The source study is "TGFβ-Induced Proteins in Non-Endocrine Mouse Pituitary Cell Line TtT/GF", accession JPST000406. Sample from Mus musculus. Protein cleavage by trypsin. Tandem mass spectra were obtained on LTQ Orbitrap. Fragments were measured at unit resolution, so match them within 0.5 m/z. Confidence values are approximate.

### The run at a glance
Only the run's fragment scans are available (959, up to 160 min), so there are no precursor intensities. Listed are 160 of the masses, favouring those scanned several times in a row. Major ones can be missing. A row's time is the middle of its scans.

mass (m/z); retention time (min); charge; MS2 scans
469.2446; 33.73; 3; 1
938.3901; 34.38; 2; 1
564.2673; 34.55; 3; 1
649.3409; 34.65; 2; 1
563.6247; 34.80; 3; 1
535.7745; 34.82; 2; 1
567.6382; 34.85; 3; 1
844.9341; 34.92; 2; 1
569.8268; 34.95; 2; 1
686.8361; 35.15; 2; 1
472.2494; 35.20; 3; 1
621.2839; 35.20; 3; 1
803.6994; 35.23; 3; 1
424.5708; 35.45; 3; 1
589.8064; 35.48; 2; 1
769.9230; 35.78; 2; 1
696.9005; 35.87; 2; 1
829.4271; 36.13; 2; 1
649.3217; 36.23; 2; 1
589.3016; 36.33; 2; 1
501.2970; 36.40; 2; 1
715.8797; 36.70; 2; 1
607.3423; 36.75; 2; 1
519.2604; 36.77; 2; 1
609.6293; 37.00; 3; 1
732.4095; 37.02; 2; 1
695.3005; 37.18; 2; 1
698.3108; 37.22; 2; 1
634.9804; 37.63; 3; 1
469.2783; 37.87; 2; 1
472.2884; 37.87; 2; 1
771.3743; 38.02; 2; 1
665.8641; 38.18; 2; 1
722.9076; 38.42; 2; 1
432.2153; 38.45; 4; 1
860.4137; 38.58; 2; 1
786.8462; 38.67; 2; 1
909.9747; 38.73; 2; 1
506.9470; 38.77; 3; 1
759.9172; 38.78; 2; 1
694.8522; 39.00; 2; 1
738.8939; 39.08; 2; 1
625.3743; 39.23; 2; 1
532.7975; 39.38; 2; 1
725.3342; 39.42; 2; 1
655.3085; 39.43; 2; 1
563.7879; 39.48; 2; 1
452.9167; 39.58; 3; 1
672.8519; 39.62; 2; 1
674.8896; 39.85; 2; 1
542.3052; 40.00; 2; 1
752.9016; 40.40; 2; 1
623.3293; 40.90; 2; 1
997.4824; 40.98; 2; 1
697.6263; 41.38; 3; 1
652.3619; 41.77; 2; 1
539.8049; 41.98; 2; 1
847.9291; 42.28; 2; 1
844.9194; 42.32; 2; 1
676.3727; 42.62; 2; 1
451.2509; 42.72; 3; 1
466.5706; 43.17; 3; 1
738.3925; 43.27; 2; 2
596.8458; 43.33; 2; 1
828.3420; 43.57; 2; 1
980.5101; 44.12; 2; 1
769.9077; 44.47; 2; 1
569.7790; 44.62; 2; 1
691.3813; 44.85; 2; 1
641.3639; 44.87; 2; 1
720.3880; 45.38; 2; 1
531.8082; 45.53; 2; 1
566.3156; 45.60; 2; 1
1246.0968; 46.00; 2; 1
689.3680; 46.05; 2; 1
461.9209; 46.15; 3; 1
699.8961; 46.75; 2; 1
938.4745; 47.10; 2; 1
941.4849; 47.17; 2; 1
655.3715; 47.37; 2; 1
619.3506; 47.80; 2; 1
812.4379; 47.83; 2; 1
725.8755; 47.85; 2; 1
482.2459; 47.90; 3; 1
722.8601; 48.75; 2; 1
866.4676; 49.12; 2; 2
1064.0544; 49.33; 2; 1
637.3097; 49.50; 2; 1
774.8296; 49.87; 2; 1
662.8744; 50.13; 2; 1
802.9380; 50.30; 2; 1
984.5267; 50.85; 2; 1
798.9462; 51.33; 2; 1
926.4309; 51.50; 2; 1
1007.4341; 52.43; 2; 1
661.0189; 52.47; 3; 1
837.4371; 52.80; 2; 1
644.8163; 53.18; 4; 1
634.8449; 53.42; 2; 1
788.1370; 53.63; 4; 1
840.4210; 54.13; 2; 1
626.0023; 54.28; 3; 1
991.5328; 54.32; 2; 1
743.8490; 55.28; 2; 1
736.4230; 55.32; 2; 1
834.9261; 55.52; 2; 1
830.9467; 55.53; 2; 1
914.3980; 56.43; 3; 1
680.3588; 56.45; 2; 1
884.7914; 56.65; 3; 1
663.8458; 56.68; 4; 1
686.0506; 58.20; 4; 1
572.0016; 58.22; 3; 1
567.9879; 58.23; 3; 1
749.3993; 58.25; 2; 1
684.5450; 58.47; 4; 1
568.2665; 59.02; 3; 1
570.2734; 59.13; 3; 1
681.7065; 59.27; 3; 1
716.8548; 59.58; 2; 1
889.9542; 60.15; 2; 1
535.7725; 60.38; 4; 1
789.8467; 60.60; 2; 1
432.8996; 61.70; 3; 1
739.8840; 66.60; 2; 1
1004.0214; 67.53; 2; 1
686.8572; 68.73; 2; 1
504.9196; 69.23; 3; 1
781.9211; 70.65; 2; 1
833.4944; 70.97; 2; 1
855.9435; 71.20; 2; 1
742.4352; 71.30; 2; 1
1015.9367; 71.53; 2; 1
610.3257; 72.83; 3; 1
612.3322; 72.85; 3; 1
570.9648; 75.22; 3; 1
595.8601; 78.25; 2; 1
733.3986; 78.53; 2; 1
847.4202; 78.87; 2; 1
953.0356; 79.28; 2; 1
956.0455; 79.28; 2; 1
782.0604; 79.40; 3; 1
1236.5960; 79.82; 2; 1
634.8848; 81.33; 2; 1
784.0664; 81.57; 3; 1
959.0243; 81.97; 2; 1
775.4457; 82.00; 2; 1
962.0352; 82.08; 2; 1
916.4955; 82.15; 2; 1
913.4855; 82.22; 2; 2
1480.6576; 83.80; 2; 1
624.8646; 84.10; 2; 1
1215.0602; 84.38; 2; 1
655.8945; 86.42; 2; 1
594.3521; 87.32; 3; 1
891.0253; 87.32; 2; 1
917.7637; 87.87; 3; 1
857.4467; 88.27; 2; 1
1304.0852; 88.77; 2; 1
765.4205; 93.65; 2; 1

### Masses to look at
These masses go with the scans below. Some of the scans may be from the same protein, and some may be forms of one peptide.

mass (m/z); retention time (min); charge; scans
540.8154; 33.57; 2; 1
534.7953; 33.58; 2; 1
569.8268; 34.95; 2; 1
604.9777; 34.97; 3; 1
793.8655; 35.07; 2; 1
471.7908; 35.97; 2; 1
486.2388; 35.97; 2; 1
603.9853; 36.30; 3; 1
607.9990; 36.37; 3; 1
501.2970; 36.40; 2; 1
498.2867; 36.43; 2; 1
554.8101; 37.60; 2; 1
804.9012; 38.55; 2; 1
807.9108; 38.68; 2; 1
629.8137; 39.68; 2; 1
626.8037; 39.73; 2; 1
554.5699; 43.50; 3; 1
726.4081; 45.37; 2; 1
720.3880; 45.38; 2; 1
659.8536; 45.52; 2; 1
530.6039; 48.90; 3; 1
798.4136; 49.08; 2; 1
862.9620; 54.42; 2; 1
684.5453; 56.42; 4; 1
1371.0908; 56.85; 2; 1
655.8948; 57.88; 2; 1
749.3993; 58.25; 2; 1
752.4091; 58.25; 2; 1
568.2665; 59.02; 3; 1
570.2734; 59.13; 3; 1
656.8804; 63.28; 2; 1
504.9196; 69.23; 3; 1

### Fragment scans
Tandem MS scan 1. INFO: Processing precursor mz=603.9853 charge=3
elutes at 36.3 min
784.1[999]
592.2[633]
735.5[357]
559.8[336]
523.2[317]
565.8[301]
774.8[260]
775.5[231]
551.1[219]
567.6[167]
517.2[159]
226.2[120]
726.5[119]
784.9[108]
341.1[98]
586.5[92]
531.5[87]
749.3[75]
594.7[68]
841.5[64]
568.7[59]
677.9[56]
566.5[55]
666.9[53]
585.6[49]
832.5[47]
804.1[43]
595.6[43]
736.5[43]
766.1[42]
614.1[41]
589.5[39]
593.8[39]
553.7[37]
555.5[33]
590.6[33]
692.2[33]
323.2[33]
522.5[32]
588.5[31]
Annotation: b2-H2O at 226.2 | y3 or b3 at 341.1 | y15+++ at 523.2 | b10++ at 531.5 | b11++ at 559.8 | y16+++ at 565.8 | y13++ at 666.9 | b13++ at 677.9 | y6 at 692.2 | b14-H2O++ or y14-H2O++ at 726.5 | y14++ or b14++ at 735.5 | y7 at 749.3 | y15-H2O++ at 774.8 | y15++ at 784.1 | b15++ at 804.1 | b16++ at 832.5
Proposed sequence: DKPHVNVGTIGHVDHGK
Chance of being right: 0.99
Runners-up: -
Protein: Elongation factor Tu, mitochondrial (Tufm, Q8BFR5)

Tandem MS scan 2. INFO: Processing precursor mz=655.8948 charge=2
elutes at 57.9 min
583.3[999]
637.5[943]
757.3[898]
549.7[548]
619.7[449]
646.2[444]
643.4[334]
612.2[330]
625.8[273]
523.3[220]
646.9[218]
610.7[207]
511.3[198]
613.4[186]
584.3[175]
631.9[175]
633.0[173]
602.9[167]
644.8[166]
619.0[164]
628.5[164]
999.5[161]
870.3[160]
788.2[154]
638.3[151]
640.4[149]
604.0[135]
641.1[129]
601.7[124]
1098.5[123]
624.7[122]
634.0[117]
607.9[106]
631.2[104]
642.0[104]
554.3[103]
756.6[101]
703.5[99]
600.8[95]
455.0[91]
Annotation: y5 at 523.3 | y10++ at 549.7 | b5 at 554.3 | p-H2O++ at 646.9 | y7 at 757.3 | b7 at 788.2 | y8 at 870.3 | y9 at 999.5 | y10 at 1098.5
Proposed sequence: LVVELPHPVSSK[Label:13C(6)]
Chance of being right: 0.85
Runners-up: -
Protein: Prostaglandin reductase-3 (Ptgr3, Q8BGC4)

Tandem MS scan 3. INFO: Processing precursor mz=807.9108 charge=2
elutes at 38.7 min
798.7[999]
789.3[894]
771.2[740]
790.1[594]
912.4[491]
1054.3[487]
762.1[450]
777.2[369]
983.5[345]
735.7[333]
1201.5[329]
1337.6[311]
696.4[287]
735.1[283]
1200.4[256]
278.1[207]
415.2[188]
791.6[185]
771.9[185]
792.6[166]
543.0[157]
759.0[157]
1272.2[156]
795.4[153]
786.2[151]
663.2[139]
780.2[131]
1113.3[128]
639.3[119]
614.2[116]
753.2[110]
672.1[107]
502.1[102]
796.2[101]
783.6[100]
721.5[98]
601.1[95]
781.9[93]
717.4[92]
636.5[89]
Annotation: y2 at 278.1 | y3 at 415.2 | y4 at 502.1 | y11++ or b13++ at 601.1 | b7-H2O at 614.2 | y5 at 639.3 | y6 at 696.4 | p-H2O++ at 798.7 | y8 at 912.4 | y9 at 983.5 | y10 at 1054.3 | b12 at 1113.3 | b13 at 1200.4 | y11 at 1201.5 | b14 at 1337.6
Proposed sequence: ATVAAFAASEGHSHPR[Label:13C(6)]
Chance of being right: 0.99
Runners-up: -
Protein: Protein lin-7 homolog A (Lin7a, Q8JZS0) (or a close relative)

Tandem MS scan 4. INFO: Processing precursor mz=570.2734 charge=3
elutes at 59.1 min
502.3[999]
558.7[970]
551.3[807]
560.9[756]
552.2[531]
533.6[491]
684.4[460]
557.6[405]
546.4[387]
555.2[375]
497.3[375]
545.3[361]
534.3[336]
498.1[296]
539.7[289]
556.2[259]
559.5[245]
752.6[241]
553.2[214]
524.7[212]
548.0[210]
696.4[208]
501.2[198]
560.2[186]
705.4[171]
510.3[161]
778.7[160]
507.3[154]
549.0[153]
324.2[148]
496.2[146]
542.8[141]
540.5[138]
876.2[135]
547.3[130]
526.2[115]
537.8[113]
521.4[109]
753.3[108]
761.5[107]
Annotation: b3-H2O at 324.2 | y8++ at 496.2 | b4 at 502.3 | b9++ at 507.3 | y4 at 510.3 | y9++ at 539.7 | y13+++ at 551.3 | y11++ at 684.4 | y5 at 696.4 | b12++ at 705.4 | b13++ at 778.7 | b8 at 876.2
Proposed sequence: GFHC[Carbamidomethyl]ESSAHWPIFK[Label:13C(6)]
Chance of being right: 0.99
Runners-up: -
Protein: Eukaryotic translation initiation factor 3 subunit B (Eif3b, Q8JZQ9)

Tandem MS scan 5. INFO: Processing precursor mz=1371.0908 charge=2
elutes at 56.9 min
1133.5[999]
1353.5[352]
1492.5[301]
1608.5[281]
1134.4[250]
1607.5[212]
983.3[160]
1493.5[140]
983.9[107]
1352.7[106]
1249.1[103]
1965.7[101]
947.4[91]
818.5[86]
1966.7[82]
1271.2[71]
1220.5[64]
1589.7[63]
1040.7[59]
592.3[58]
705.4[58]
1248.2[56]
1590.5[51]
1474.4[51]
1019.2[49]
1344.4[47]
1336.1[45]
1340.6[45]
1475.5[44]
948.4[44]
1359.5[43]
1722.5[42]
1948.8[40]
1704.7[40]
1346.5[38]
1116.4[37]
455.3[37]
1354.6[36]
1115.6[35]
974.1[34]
Annotation: y3 at 455.3 | y4 at 592.3 | y5 at 705.4 | y6 at 818.5 | y7 at 947.4 | y7 isotope at 948.4 | y16++ at 983.3 | b9 at 1019.2 | y9-H2O at 1115.6 | y9 at 1133.5 | y20++ at 1220.5 | b11 at 1249.1 | y21++ at 1271.2 | b12-H2O at 1346.5 | y11-H2O at 1359.5 | y12-H2O at 1474.4 | y12 at 1492.5 | y13-H2O at 1589.7 | y13 at 1607.5 | b14 at 1608.5 | y14-H2O at 1704.7 | y14 at 1722.5 | y16-NH3 at 1948.8 | y16 at 1965.7 | y16 isotope at 1966.7
Proposed sequence: SLTMVEDNEDDDEDGEELLHHHR[Label:13C(6)]
Chance of being right: 0.99
Runners-up: -
Protein: Prelamin-A/C (Lmna, P48678)

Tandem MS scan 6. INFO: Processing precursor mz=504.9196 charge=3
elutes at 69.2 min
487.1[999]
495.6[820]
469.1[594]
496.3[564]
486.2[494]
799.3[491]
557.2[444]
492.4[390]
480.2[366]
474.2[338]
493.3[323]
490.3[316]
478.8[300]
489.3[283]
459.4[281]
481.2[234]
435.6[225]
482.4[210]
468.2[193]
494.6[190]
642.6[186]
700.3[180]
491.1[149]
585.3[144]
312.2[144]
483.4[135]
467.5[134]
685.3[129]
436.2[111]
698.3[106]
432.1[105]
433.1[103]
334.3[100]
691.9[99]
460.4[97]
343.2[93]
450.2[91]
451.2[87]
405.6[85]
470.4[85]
Annotation: y2 at 312.2 | y7++ at 436.2 | y11+++ at 467.5 | b8++ at 478.8 | y4 at 557.2 | y5 at 685.3 | y11++ at 700.3
Proposed sequence: LDYHISVQNMMR[Label:13C(6)]
Chance of being right: 0.98
Runners-up: -
Protein: ATP synthase peripheral stalk subunit b, mitochondrial (Atp5pb, Q9CQQ7)

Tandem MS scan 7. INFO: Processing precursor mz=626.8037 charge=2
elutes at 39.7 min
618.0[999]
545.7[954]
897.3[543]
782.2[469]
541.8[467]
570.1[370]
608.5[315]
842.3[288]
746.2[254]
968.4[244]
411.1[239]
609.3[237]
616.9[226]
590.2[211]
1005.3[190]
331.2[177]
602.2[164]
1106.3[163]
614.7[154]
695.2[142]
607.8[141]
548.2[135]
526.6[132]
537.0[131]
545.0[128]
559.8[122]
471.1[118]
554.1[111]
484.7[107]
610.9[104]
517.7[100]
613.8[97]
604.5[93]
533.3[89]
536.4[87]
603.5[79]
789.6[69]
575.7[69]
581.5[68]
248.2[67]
Annotation: y2 at 248.2 | y3 at 411.1 | b5 at 471.1 | y8++ at 484.7 | y9++ at 541.8 | y4 at 548.2 | y10++ at 570.1 | p-H2O++ at 618.0 | y5 at 695.2 | y6 at 782.2 | b8 at 842.3 | y7 at 897.3 | y8 at 968.4 | b9 at 1005.3 | b10 at 1106.3
Proposed sequence: LGNADSFHYTK
Chance of being right: 0.99
Runners-up: -
Protein: Unconventional myosin-Va (Myo5a, Q99104)

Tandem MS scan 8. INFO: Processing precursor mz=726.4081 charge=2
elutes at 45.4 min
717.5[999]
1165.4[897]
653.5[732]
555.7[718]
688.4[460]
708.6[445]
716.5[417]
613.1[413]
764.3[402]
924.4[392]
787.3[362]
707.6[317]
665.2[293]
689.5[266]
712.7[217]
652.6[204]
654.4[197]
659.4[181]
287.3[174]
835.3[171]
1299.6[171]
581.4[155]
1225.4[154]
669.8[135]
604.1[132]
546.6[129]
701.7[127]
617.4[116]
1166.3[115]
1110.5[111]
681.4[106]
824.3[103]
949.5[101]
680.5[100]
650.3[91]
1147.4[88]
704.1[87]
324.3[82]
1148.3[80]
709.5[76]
Annotation: y9++ at 555.7 | y10++ at 613.1 | y5 at 617.4 | b11++ at 650.3 | b5 at 665.2 | y11++ at 669.8 | y6 at 688.4 | y6 isotope at 689.5 | p-H2O++ at 717.5 | b6 at 764.3 | y7 at 787.3 | b7 at 835.3 | y8 at 924.4 | b8 at 949.5 | y9 at 1110.5 | b10-H2O at 1147.4 | b10 at 1165.4 | b10 isotope at 1166.3 | y10 at 1225.4 | b11 at 1299.6
Proposed sequence: ILDWHVANTDK[Label:13C(6)]K[Label:13C(6)]
Chance of being right: 0.99
Runners-up: -
Protein: Transaldolase (Taldo1, Q93092)

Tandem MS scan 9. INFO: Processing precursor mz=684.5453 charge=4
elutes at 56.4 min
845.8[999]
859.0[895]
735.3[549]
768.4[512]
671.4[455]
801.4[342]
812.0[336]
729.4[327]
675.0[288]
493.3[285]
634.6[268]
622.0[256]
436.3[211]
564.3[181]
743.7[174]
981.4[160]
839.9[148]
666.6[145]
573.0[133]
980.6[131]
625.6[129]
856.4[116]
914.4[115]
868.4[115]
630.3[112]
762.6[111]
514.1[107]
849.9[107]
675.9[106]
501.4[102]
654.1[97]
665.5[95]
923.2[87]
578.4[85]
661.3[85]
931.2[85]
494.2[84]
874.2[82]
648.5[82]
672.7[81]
Annotation: y10++ at 622.0 | b11++ at 625.6 | b6 at 661.3 | y12++ at 743.7 | y19+++ at 768.4 | y13++ at 801.4 | y20+++ at 812.0 | y21+++ at 845.8 | y14++ at 859.0 | y16++ at 980.6
Proposed sequence: SLTMVEDNEDDDEDGEELLHHHR
Chance of being right: 0.99
Runners-up: -
Protein: Prelamin-A/C (Lmna, P48678)

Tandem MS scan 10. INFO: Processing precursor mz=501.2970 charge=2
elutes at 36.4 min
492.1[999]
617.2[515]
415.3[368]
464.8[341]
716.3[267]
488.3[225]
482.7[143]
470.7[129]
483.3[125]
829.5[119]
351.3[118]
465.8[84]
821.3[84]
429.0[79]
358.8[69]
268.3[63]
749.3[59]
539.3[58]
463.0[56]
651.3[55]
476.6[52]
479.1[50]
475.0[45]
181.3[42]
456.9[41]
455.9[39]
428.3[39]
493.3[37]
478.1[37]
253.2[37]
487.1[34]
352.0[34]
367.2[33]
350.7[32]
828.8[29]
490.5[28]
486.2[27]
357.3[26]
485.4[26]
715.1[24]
Annotation: b3-H2O at 268.3 | y3 at 351.3 | y6++ at 358.8 | b4-H2O at 367.2 | y7++ at 415.3 | y4 at 488.3 | p-H2O++ at 492.1 | y5 at 617.2 | b6 at 651.3 | y6 at 716.3 | b8 at 821.3 | y7 at 829.5
Proposed sequence: ATLVEHGIR[Label:13C(6)]
Chance of being right: 0.99
Runners-up: -
Protein: Acetyl-CoA carboxylase 1 (Acaca, Q5SWU9)

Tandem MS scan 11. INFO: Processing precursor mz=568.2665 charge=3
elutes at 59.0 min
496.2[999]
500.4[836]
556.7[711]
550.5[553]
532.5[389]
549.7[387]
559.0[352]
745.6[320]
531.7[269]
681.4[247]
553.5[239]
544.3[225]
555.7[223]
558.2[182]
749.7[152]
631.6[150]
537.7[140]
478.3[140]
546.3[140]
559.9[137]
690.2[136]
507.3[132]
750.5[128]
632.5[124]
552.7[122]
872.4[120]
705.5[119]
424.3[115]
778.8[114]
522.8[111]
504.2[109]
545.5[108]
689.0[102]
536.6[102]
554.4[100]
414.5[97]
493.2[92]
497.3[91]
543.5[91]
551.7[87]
Relative to scan 4, this peptide measures about 6.02 Da lighter. Recurring here: scan 4's b9++, b12++ and b13++. Moved by the same mass, divided by the ion's charge: that scan's y4 to 504.2, y8++ to 493.2, y11++ to 681.4.
Annotation: y6++ at 414.5 | y8++ at 493.2 | y12+++ at 500.4 | y4 at 504.2 | b9++ at 507.3 | y11++ at 681.4 | b12++ at 705.5 | b13++ at 778.8
Proposed sequence: GFHC[Carbamidomethyl]ESSAHWPIFK
Chance of being right: 0.90
Runners-up: -
Protein: Eukaryotic translation initiation factor 3 subunit B (Eif3b, Q8JZQ9)

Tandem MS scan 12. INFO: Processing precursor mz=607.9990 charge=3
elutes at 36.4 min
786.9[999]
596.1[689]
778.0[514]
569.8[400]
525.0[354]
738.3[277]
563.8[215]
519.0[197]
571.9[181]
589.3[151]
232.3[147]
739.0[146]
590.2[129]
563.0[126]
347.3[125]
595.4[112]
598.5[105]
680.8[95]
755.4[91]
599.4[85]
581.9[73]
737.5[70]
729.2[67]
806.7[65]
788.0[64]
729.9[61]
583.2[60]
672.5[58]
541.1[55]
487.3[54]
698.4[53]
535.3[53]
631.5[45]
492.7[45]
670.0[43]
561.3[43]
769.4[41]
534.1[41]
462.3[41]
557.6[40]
Annotation: y3 or b3 at 347.3 | y4 at 462.3 | y15+++ at 525.0 | y5 at 561.3 | b11++ at 563.0 | y11++ or y16-H2O+++ at 563.8 | y16+++ at 569.8 | b5 at 583.2 | b12++ at 631.5 | y13++ at 670.0 | b13++ at 680.8 | y6 at 698.4 | y7-H2O at 737.5 | y7 at 755.4 | y15-H2O++ at 778.0 | y15++ at 786.9
Proposed sequence: DK[Label:13C(6)]PHVNVGTIGHVDHGK[Label:13C(6)]
Chance of being right: 0.99
Runners-up: -
Protein: Elongation factor Tu, mitochondrial (Tufm, Q8BFR5)

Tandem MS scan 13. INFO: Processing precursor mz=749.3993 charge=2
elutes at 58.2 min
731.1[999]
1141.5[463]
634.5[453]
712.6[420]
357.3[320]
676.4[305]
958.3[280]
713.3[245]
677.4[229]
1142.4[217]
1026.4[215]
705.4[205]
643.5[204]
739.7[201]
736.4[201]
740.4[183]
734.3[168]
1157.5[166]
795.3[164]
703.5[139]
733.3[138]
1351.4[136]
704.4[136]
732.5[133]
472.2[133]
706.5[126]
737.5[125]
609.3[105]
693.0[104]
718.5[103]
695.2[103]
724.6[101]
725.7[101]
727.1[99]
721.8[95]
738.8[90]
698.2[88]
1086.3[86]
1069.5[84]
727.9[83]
Annotation: y3 at 357.3 | y4 at 472.2 | y5 at 609.3 | y10++ at 643.5 | b11++ at 676.4 | y11++ at 693.0 | p-H2O++ at 740.4 | y6 at 795.3 | y7 at 958.3 | b8 at 1026.4 | y8 at 1086.3 | b9 at 1141.5 | b9 isotope at 1142.4 | y9 at 1157.5
Proposed sequence: LVQAQYWHDPIK
Chance of being right: 0.99
Runners-up: -
Protein: Palmitoyl-protein thioesterase 1 (Ppt1, O88531)

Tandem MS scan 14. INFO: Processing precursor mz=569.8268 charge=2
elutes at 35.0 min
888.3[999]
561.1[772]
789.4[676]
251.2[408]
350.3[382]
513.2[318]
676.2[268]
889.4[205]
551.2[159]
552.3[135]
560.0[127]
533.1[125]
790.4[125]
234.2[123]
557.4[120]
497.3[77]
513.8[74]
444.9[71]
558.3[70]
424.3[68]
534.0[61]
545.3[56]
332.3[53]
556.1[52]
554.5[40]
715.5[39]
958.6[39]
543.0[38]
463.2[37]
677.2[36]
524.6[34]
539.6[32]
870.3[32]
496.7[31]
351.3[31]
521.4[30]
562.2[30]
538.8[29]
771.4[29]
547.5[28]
Annotation: b2 at 251.2 | b3-H2O at 332.3 | b3 at 350.3 | b3 isotope at 351.3 | y4 at 424.3 | y8++ at 444.9 | b4 at 463.2 | y9++ at 513.2 | y6 at 676.2 | y6 isotope at 677.2 | b6 at 715.5 | y7-H2O at 771.4 | y7 at 789.4 | y7 isotope at 790.4 | y8 at 888.3 | y8 isotope at 889.4 | b9 at 958.6
Proposed sequence: IHVIDHSGVR[Label:13C(6)]
Chance of being right: 0.99
Runners-up: -
Protein: Tubulin-folding cofactor B (Tbcb, Q9D1E6)

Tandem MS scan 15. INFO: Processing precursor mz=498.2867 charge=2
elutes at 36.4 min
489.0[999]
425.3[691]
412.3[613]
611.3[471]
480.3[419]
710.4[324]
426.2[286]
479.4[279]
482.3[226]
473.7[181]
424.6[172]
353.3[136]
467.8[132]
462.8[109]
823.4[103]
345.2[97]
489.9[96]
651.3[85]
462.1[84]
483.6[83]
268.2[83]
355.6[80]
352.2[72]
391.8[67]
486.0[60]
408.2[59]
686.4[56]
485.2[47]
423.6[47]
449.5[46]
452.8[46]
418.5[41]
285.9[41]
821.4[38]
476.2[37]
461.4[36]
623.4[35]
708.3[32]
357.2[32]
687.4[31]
Compared with scan 10, the neutral mass is about 6.02 Da lighter. Recurring here: scan 10's b6 and b8. Moved by the same mass, divided by the ion's charge: that scan's y3 to 345.2, y4 to 482.3, y5 to 611.3, y6 to 710.4, y6++ to 355.6.
Annotation: b3-H2O at 268.2 | y3 at 345.2 | y6++ at 355.6 | a4 at 357.2 | y7++ at 412.3 | y8++ at 462.8 | y4 at 482.3 | p-H2O++ at 489.0 | y5 at 611.3 | a6 at 623.4 | b6 at 651.3 | b7 at 708.3 | y6 at 710.4 | b8 at 821.4 | y7 at 823.4
Proposed sequence: ATLVEHGIR
Chance of being right: 0.99
Runners-up: -
Protein: Acetyl-CoA carboxylase 1 (Acaca, Q5SWU9)

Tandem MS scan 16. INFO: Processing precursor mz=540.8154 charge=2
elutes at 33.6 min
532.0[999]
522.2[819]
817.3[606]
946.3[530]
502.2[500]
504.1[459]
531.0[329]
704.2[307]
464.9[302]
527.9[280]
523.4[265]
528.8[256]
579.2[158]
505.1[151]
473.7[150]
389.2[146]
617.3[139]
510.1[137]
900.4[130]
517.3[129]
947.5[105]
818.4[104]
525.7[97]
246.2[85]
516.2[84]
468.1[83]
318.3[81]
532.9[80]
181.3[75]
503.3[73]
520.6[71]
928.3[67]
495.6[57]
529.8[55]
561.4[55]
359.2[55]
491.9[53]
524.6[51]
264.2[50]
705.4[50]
Annotation: b2-H2O at 246.2 | b2 at 264.2 | b3-H2O at 359.2 | y3 at 389.2 | y8++ at 473.7 | y4 at 502.2 | y4 isotope at 503.3 | p-H2O++ at 532.0 | b5 at 579.2 | y5 at 617.3 | y6 at 704.2 | y6 isotope at 705.4 | y7 at 817.3 | y7 isotope at 818.4 | b8 at 900.4 | y8-H2O at 928.3 | y8 at 946.3 | y8 isotope at 947.5
Proposed sequence: K[Label:13C(6)]ELSDIAHR[Label:13C(6)]
Chance of being right: 0.99
Runners-up: -
Protein: Fructose-bisphosphate aldolase A (Aldoa, P05064)

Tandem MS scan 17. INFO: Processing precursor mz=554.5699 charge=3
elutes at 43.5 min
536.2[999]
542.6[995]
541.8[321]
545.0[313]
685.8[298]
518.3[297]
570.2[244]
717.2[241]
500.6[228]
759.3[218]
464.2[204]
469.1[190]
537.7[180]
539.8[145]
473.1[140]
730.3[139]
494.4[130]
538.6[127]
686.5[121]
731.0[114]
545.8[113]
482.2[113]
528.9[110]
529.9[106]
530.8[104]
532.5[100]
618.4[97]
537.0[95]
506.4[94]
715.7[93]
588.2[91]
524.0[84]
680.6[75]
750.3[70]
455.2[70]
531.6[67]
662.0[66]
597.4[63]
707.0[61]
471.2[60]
Annotation: y3 at 469.1 | b8++ at 473.1 | y4 at 570.2 | b10++ at 597.4 | y10++ at 715.7 | y5 at 717.2 | y11-H2O++ at 750.3 | y11++ at 759.3
Proposed sequence: GSSWHETC[Carbamidomethyl]FTC[Carbamidomethyl]QR[Label:13C(6)]
Chance of being right: 0.55
Runners-up: -
Protein: Four and a half LIM domains protein 2 (Fhl2, O70433), if the peptide is right

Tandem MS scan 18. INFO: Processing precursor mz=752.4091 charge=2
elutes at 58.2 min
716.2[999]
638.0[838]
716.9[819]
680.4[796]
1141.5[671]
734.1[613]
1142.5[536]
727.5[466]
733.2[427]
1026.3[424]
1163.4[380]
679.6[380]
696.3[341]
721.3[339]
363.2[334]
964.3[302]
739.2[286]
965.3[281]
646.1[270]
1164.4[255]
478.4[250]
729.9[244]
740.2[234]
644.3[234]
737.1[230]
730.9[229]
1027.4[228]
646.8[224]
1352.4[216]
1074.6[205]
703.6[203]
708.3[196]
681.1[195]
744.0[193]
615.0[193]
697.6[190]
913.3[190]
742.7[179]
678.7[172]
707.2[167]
Compared with scan 13, this peptide measures about 6.02 Da heavier. Recurring here: scan 13's b8 and b9. Moved by the same mass: scan 13's y3 to 363.2, y4 to 478.4, y5 to 615.0, y7 to 964.3, y9 to 1163.4.
Annotation: y3 at 363.2 | y4 at 478.4 | y5 at 615.0 | y10++ at 646.1 | y11++ at 696.3 | y7 at 964.3 | b8 at 1026.3 | b8 isotope at 1027.4 | b9 at 1141.5 | b9 isotope at 1142.5 | y9 at 1163.4 | y9 isotope at 1164.4
Proposed sequence: LVQAQYWHDPIK[Label:13C(6)]
Chance of being right: 0.99
Runners-up: -
Protein: Palmitoyl-protein thioesterase 1 (Ppt1, O88531)

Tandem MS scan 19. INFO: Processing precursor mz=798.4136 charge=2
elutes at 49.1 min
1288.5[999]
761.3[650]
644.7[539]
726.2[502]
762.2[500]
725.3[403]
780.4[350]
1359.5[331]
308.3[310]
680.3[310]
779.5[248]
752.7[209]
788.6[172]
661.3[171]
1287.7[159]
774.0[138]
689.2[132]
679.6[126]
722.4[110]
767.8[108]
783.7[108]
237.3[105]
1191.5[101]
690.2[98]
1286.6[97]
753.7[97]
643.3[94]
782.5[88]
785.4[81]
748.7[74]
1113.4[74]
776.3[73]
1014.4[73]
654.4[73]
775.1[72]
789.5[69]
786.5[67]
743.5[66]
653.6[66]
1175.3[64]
Annotation: b2 at 237.3 | b3 at 308.3 | y11++ at 644.7 | y12++ at 680.3 | b13++ at 722.4 | y13++ at 748.7 | b11 at 1175.3 | y10 at 1191.5 | y11 at 1288.5 | y12 at 1359.5
Proposed sequence: VHAPPINMESVHMK[Label:13C(6)]
Chance of being right: 0.85
Runners-up: -
Protein: Coatomer subunit delta (Arcn1, Q5XJY5)

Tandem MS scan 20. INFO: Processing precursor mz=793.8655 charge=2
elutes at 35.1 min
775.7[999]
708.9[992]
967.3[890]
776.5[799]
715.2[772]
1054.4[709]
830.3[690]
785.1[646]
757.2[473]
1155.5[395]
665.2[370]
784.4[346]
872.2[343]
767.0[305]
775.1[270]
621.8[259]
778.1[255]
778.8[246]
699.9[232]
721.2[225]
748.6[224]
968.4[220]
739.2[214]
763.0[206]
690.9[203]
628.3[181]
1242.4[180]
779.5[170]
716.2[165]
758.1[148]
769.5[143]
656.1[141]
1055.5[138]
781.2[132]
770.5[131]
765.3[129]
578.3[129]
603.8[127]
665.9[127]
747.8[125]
Annotation: y10++ at 578.3 | b12++ at 603.8 | y11++ at 621.8 | y5 at 628.3 | y12++ at 665.2 | y13-H2O++ at 699.9 | y13++ at 708.9 | y6 at 715.2 | y6 isotope at 716.2 | b8-H2O at 739.2 | b8 at 757.2 | b8 isotope at 758.1 | y14++ at 765.3 | p-H2O++ at 785.1 | y7 at 830.3 | b9 at 872.2 | y8 at 967.3 | y8 isotope at 968.4 | y9 at 1054.4 | y9 isotope at 1055.5 | y10 at 1155.5 | y11 at 1242.4
Proposed sequence: GLSSSTSHDSSC[Carbamidomethyl]SLR[Label:13C(6)]
Chance of being right: 0.99
Runners-up: -
Protein: SUN domain-containing protein 1 (Sun1, Q9D666)

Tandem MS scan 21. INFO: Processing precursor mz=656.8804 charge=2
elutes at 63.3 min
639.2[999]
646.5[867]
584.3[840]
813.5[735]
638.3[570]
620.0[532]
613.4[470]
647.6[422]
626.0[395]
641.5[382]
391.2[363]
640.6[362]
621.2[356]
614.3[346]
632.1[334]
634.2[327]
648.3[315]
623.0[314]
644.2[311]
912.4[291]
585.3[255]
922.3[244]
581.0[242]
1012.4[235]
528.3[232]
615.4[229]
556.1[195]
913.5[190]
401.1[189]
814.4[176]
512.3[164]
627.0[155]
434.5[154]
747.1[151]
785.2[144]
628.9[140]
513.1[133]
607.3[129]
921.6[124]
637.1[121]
Annotation: y3 at 391.2 | b4 at 401.1 | y4 at 528.3 | y10++ at 556.1 | y5 at 641.5 | b8 at 785.2 | y7 at 813.5 | y7 isotope at 814.4 | y8 at 912.4 | y8 isotope at 913.5 | b9 at 922.3
Proposed sequence: AMVVVGDLHPLR[Label:13C(6)]
Chance of being right: 0.99
Runners-up: -
Protein: Ribosome biogenesis protein SLX9 homolog (Slx9, P58468)

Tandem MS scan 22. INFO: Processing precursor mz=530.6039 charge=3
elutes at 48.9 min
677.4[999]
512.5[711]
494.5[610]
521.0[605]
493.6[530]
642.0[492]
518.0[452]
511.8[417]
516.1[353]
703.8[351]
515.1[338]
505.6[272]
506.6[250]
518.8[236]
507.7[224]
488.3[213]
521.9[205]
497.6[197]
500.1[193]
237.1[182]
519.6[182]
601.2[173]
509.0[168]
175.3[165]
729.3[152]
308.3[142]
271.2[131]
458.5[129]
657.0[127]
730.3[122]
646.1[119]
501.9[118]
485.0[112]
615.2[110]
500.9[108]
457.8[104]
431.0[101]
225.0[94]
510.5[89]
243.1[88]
Relative to scan 19, the neutral mass is about 6.02 Da lighter. The peaks in common include that scan's b2. Shifted by that mass, divided by the ion's charge: that scan's y11++ to 642.0, y12++ to 677.4.
Annotation: b2 at 237.1 | b6++ or b3 at 308.3 | y7++ or b8++ at 431.0 | y8++ at 488.3 | y5 at 601.2 | b6 at 615.2 | y11++ at 642.0 | b12++ at 657.0 | y12++ at 677.4 | b7 at 729.3
Proposed sequence: VHAPPINMESVHMK
Chance of being right: 0.99
Runners-up: -
Protein: Coatomer subunit delta (Arcn1, Q5XJY5)

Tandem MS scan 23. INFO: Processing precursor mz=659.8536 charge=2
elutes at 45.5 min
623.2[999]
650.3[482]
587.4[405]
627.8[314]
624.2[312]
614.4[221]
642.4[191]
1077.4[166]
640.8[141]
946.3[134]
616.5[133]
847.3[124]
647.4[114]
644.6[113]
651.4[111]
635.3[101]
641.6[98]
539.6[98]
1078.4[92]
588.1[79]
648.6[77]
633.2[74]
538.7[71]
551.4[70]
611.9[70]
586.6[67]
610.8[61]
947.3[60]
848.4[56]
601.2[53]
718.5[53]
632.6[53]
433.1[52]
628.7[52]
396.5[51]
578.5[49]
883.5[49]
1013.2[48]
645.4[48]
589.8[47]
Annotation: y9++ at 539.6 | y5 at 587.4 | b5 at 601.2 | y6 at 718.5 | y7 at 847.3 | y7 isotope at 848.4 | y8 at 946.3 | y8 isotope at 947.3 | y9 at 1077.4 | y9 isotope at 1078.4
Proposed sequence: LQMVEMPLAH[Oxidation]K[Label:13C(6)]
Chance of being right: 0.40
Runners-up: LQMVEM[Oxidation]PLAHK[Label:13C(6)] (0.15); LQMVEMP[Oxidation]LAHK[Label:13C(6)] (0.05)
The fragments leave the site open.
Protein: Serpin H1 (Serpinh1, P19324), if the peptide is right

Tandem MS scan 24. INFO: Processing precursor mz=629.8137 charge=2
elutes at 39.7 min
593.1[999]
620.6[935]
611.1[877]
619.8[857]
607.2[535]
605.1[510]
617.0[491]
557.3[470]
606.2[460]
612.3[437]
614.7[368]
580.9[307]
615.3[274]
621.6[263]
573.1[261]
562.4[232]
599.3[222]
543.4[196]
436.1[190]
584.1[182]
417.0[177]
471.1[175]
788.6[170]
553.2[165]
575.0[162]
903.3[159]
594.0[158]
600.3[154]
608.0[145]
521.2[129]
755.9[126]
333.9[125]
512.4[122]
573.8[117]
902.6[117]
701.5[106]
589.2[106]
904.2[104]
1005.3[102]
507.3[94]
Compared with scan 7, this peptide measures about 6.02 Da heavier. Shared peaks include that scan's b5 and b9. Moved by the same mass: that scan's y3 to 417.0, y5 to 701.5, y6 to 788.6, y7 to 903.3.
Annotation: y3 at 417.0 | b5 at 471.1 | p-H2O++ at 620.6 | y5 at 701.5 | y6 at 788.6 | y7 at 903.3 | y7 isotope at 904.2 | b9 at 1005.3
Proposed sequence: LGNADSFHYTK[Label:13C(6)]
Chance of being right: 0.75
Runners-up: -
Protein: Unconventional myosin-Va (Myo5a, Q99104), if the peptide is right

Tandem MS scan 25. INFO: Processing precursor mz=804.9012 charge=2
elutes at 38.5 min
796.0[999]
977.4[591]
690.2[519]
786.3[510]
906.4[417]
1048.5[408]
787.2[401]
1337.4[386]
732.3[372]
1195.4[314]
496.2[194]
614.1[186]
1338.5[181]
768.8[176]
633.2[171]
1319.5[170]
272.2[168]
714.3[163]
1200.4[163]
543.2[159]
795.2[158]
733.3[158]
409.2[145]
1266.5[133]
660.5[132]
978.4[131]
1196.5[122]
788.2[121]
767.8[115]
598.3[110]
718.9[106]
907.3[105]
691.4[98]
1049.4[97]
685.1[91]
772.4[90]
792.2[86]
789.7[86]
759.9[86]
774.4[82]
Compared with scan 3, this peptide measures about 6.02 Da lighter. The peaks in common include scan 3's b13. Moved by the same mass: that scan's y3 to 409.2, y4 to 496.2, y5 to 633.2, y6 to 690.2, y8 to 906.4.
Annotation: y2 or b3 at 272.2 | y3 at 409.2 | y4 at 496.2 | b6-H2O at 543.2 | y11++ at 598.3 | b7-H2O at 614.1 | y5 at 633.2 | y13-H2O++ or b14-H2O++ at 660.5 | y6 at 690.2 | y14++ at 718.9 | b9-H2O at 772.4 | p-H2O++ at 796.0 | y8 at 906.4 | y8 isotope at 907.3 | y9 at 977.4 | y9 isotope at 978.4 | y10 at 1048.5 | y10 isotope at 1049.4 | y11 at 1195.4 | y11 isotope at 1196.5 | b13 at 1200.4 | y12 at 1266.5 | b14-H2O or y13-H2O at 1319.5 | y13 or b14 at 1337.4
Proposed sequence: ATVAAFAASEGHSHPR
Chance of being right: 0.99
Runners-up: -
Protein: Protein lin-7 homolog A (Lin7a, Q8JZS0) (or a close relative)

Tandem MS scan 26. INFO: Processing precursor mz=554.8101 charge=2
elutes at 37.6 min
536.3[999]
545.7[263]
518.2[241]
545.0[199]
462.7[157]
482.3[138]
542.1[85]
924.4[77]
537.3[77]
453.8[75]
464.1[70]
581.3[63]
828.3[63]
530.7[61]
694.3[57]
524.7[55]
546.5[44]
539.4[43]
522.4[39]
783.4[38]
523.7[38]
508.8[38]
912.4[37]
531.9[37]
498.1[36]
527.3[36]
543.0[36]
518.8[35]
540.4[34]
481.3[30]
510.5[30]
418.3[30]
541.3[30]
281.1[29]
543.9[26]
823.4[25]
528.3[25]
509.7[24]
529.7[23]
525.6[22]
Annotation: y2 at 281.1 | y3 at 418.3 | y7++ at 462.7 | p-H2O++ at 545.7 | y4 at 581.3 | y5 at 694.3 | y6 at 823.4 | b7 at 828.3 | y7 at 924.4
Proposed sequence: LATELYHQK[Label:13C(6)]
Chance of being right: 0.99
Runners-up: -
Protein: Glutamine--fructose-6-phosphate aminotransferase [isomerizing] 1 (Gfpt1, P47856)

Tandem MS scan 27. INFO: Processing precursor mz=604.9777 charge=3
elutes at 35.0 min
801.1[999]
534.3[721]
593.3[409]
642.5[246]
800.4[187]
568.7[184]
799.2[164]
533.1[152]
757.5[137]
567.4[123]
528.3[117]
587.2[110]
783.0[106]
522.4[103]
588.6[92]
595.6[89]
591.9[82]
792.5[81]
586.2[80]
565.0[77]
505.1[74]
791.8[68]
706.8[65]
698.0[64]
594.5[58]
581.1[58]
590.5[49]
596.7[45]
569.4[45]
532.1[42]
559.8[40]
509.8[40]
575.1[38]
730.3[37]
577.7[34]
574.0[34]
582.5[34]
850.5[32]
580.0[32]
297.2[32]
Annotation: y5++ at 297.2 | y8++ at 509.8 | y13+++ at 534.3 | y14+++ at 567.4 | y9++ at 574.0 | y5 at 593.3 | y5 isotope at 594.5 | y10++ at 642.5 | y6 at 730.3 | y12++ or b13-H2O++ at 757.5 | y13++ at 801.1 | y14++ at 850.5
Proposed sequence: LVSTEHQC[Carbamidomethyl]QHPLTTR[Label:13C(6)]
Chance of being right: 0.99
Runners-up: -
Protein: Latent-transforming growth factor beta-binding protein 3 (Ltbp3, Q61810)

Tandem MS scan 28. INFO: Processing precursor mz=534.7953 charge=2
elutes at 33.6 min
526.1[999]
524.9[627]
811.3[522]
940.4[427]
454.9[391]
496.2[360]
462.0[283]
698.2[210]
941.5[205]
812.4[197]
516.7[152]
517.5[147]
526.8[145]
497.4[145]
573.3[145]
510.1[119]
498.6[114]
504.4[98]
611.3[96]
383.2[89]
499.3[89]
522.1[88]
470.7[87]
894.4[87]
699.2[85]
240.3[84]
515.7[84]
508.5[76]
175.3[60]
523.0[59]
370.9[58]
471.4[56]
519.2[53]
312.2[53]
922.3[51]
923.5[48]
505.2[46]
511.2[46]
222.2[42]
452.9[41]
Annotation: y1 at 175.3 | y2 at 312.2 | y3 at 383.2 | y8++ at 470.7 | y4 at 496.2 | y4 isotope at 497.4 | p-H2O++ at 526.1 | b5 at 573.3 | y5 at 611.3 | y6 at 698.2 | y6 isotope at 699.2 | y7 at 811.3 | y7 isotope at 812.4 | b8 at 894.4 | y8-H2O at 922.3 | y8 at 940.4 | y8 isotope at 941.5
Proposed sequence: KELSDIAHR
Chance of being right: 0.99
Runners-up: -
Protein: Fructose-bisphosphate aldolase A (Aldoa, P05064)

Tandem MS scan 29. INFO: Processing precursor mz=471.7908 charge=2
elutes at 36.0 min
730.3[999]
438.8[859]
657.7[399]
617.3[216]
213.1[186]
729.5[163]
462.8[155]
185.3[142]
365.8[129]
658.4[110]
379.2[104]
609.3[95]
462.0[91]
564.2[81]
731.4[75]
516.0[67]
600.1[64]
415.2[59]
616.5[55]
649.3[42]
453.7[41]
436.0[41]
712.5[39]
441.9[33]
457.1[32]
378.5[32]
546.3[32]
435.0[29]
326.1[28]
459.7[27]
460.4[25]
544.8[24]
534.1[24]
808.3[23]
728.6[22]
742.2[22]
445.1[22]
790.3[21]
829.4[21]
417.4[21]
Annotation: a2 at 185.3 | b2 at 213.1 | b3 at 326.1 | y6++ at 365.8 | y3 at 379.2 | y7++ at 415.2 | p-H2O++ at 462.8 | b5-H2O at 546.3 | b5 at 564.2 | y5 at 617.3 | y6-H2O at 712.5 | y6 at 730.3 | y6 isotope at 731.4 | b7 at 790.3 | y7 at 829.4
Proposed sequence: LVLTHPEK[Label:13C(6)]
Chance of being right: 0.99
Runners-up: -
Protein: Protein disulfide-isomerase A4 (Pdia4, P08003)

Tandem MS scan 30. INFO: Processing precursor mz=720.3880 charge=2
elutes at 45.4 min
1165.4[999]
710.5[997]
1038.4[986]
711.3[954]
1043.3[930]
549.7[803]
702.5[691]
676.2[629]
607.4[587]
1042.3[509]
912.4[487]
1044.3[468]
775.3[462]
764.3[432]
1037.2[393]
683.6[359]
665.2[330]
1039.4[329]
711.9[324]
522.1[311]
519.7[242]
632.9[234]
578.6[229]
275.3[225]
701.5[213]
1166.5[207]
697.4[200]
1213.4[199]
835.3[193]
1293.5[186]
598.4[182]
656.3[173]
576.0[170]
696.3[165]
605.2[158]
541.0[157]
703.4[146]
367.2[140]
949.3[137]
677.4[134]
Relative to scan 8, this peptide measures about 12.04 Da lighter. Recurring here: that scan's b5, b6, b7, b8 and b10. Shifted by that mass, divided by the ion's charge: that scan's y5 to 605.2, y6 to 676.2, y7 to 775.3, y8 to 912.4, y9++ to 549.7.
Annotation: y2 at 275.3 | y9++ at 549.7 | y10-H2O++ at 598.4 | y5 at 605.2 | y10++ at 607.4 | b5 at 665.2 | y6 at 676.2 | y6 isotope at 677.4 | b6 at 764.3 | y7 at 775.3 | b7 at 835.3 | y8 at 912.4 | b8 at 949.3 | b10 at 1165.4 | b10 isotope at 1166.5 | y10 at 1213.4 | b11 at 1293.5
Proposed sequence: ILDWHVANTDKK
Chance of being right: 0.99
Runners-up: -
Protein: Transaldolase (Taldo1, Q93092)

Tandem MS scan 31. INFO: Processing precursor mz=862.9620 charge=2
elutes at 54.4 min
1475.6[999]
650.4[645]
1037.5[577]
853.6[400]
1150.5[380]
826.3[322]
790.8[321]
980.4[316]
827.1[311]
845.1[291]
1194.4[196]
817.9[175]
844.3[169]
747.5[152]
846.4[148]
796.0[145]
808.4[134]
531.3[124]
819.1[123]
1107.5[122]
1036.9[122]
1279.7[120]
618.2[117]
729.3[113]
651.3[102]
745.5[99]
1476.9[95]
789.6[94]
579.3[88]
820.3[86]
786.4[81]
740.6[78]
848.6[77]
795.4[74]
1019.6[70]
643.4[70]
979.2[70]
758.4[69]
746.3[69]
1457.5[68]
Annotation: y5 at 531.3 | y6 at 618.2 | y7-NH3 at 729.3 | b7 at 745.5 | y14++ at 747.5 | p-H2O++ at 853.6 | b9 at 979.2 | y9 at 980.4 | y10-H2O at 1019.6 | y10 at 1037.5 | b10 at 1107.5 | y11 at 1150.5 | b11 at 1194.4 | y12 at 1279.7 | b14-H2O at 1457.5 | b14 at 1475.6
Proposed sequence: AC[Carbamidomethyl]TLELGPHQSPALPK[Label:13C(6)]
Chance of being right: 0.99
Runners-up: -
Protein: FERM, ARHGEF and pleckstrin domain-containing protein 1 (Farp1, F8VPU2)

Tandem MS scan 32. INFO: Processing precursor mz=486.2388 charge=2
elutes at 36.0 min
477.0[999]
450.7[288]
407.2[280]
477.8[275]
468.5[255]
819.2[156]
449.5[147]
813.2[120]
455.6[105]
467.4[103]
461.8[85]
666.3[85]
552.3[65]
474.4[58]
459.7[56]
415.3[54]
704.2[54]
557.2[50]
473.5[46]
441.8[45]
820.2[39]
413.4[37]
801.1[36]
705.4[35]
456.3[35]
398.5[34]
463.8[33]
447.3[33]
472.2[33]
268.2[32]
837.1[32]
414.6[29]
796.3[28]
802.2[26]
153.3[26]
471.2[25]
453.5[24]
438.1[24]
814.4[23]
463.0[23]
Annotation: y2 at 268.2 | y6++ at 407.2 | y3 at 415.3 | y7++ at 450.7 | p-H2O++ at 477.0 | y4 at 552.3 | b5 at 557.2 | y5 at 666.3 | b6 at 704.2 | y6-NH3 at 796.3 | b7-H2O at 801.1 | y6 at 813.2 | b7 at 819.2 | b7 isotope at 820.2
Proposed sequence: ASFNHFDK[Label:13C(6)]
Chance of being right: 0.99
Runners-up: -
Protein: Alpha-actinin-4 (Actn4, P57780)

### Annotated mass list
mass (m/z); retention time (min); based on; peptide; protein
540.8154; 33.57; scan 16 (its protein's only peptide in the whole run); K[Label:13C(6)]ELSDIAHR[Label:13C(6)]; Aldoa (rests on one peptide)
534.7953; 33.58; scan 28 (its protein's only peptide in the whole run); KELSDIAHR; Aldoa (rests on one peptide)
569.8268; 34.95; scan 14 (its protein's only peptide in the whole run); IHVIDHSGVR[Label:13C(6)]; Tbcb (rests on one peptide)
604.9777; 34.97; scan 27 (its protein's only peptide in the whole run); LVSTEHQC[Carbamidomethyl]QHPLTTR[Label:13C(6)]; Ltbp3 (rests on one peptide)
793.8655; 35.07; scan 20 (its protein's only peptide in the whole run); GLSSSTSHDSSC[Carbamidomethyl]SLR[Label:13C(6)]; Sun1 (rests on one peptide)
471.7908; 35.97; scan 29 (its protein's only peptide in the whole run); LVLTHPEK[Label:13C(6)]; Pdia4 (rests on one peptide)
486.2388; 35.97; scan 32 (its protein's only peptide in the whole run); ASFNHFDK[Label:13C(6)]; Actn4 (rests on one peptide)
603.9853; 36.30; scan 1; DKPHVNVGTIGHVDHGK; Tufm
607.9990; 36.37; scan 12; DK[Label:13C(6)]PHVNVGTIGHVDHGK[Label:13C(6)]; Tufm
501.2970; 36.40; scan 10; ATLVEHGIR[Label:13C(6)]; Acaca
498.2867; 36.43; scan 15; ATLVEHGIR; Acaca
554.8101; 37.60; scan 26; LATELYHQK[Label:13C(6)]; Gfpt1
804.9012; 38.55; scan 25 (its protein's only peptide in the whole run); ATVAAFAASEGHSHPR; Lin7a (or a close relative) (rests on one peptide)
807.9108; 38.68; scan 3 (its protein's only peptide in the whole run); ATVAAFAASEGHSHPR[Label:13C(6)]; Lin7a (or a close relative) (rests on one peptide)
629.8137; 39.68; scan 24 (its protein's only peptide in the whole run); LGNADSFHYTK[Label:13C(6)] (uncertain); Myo5a, if the peptide is right (rests on one peptide)
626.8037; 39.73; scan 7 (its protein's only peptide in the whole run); LGNADSFHYTK; Myo5a (rests on one peptide)
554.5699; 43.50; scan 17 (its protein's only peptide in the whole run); GSSWHETC[Carbamidomethyl]FTC[Carbamidomethyl]QR[Label:13C(6)] (uncertain); Fhl2, if the peptide is right (rests on one peptide)
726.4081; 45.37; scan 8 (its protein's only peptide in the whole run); ILDWHVANTDK[Label:13C(6)]K[Label:13C(6)]; Taldo1 (rests on one peptide)
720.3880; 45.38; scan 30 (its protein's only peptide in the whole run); ILDWHVANTDKK; Taldo1 (rests on one peptide)
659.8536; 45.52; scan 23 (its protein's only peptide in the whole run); LQMVEMPLAH[Oxidation]K[Label:13C(6)] (only a guess); Serpinh1, if the peptide is right (rests on one peptide)
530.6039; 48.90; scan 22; VHAPPINMESVHMK; Arcn1
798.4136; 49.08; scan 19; VHAPPINMESVHMK[Label:13C(6)]; Arcn1
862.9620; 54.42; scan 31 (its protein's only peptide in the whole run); AC[Carbamidomethyl]TLELGPHQSPALPK[Label:13C(6)]; Farp1 (rests on one peptide)
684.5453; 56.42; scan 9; SLTMVEDNEDDDEDGEELLHHHR; Lmna
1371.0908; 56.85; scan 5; SLTMVEDNEDDDEDGEELLHHHR[Label:13C(6)]; Lmna
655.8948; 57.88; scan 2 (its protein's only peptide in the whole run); LVVELPHPVSSK[Label:13C(6)]; Ptgr3 (rests on one peptide)
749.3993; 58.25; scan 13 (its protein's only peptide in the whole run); LVQAQYWHDPIK; Ppt1 (rests on one peptide)
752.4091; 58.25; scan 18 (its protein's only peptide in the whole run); LVQAQYWHDPIK[Label:13C(6)]; Ppt1 (rests on one peptide)
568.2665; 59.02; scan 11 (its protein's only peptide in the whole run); GFHC[Carbamidomethyl]ESSAHWPIFK; Eif3b (rests on one peptide)
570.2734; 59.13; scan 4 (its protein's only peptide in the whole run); GFHC[Carbamidomethyl]ESSAHWPIFK[Label:13C(6)]; Eif3b (rests on one peptide)
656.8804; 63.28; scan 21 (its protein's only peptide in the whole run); AMVVVGDLHPLR[Label:13C(6)]; Slx9 (rests on one peptide)
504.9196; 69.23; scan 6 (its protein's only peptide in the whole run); LDYHISVQNMMR[Label:13C(6)]; Atp5pb (rests on one peptide)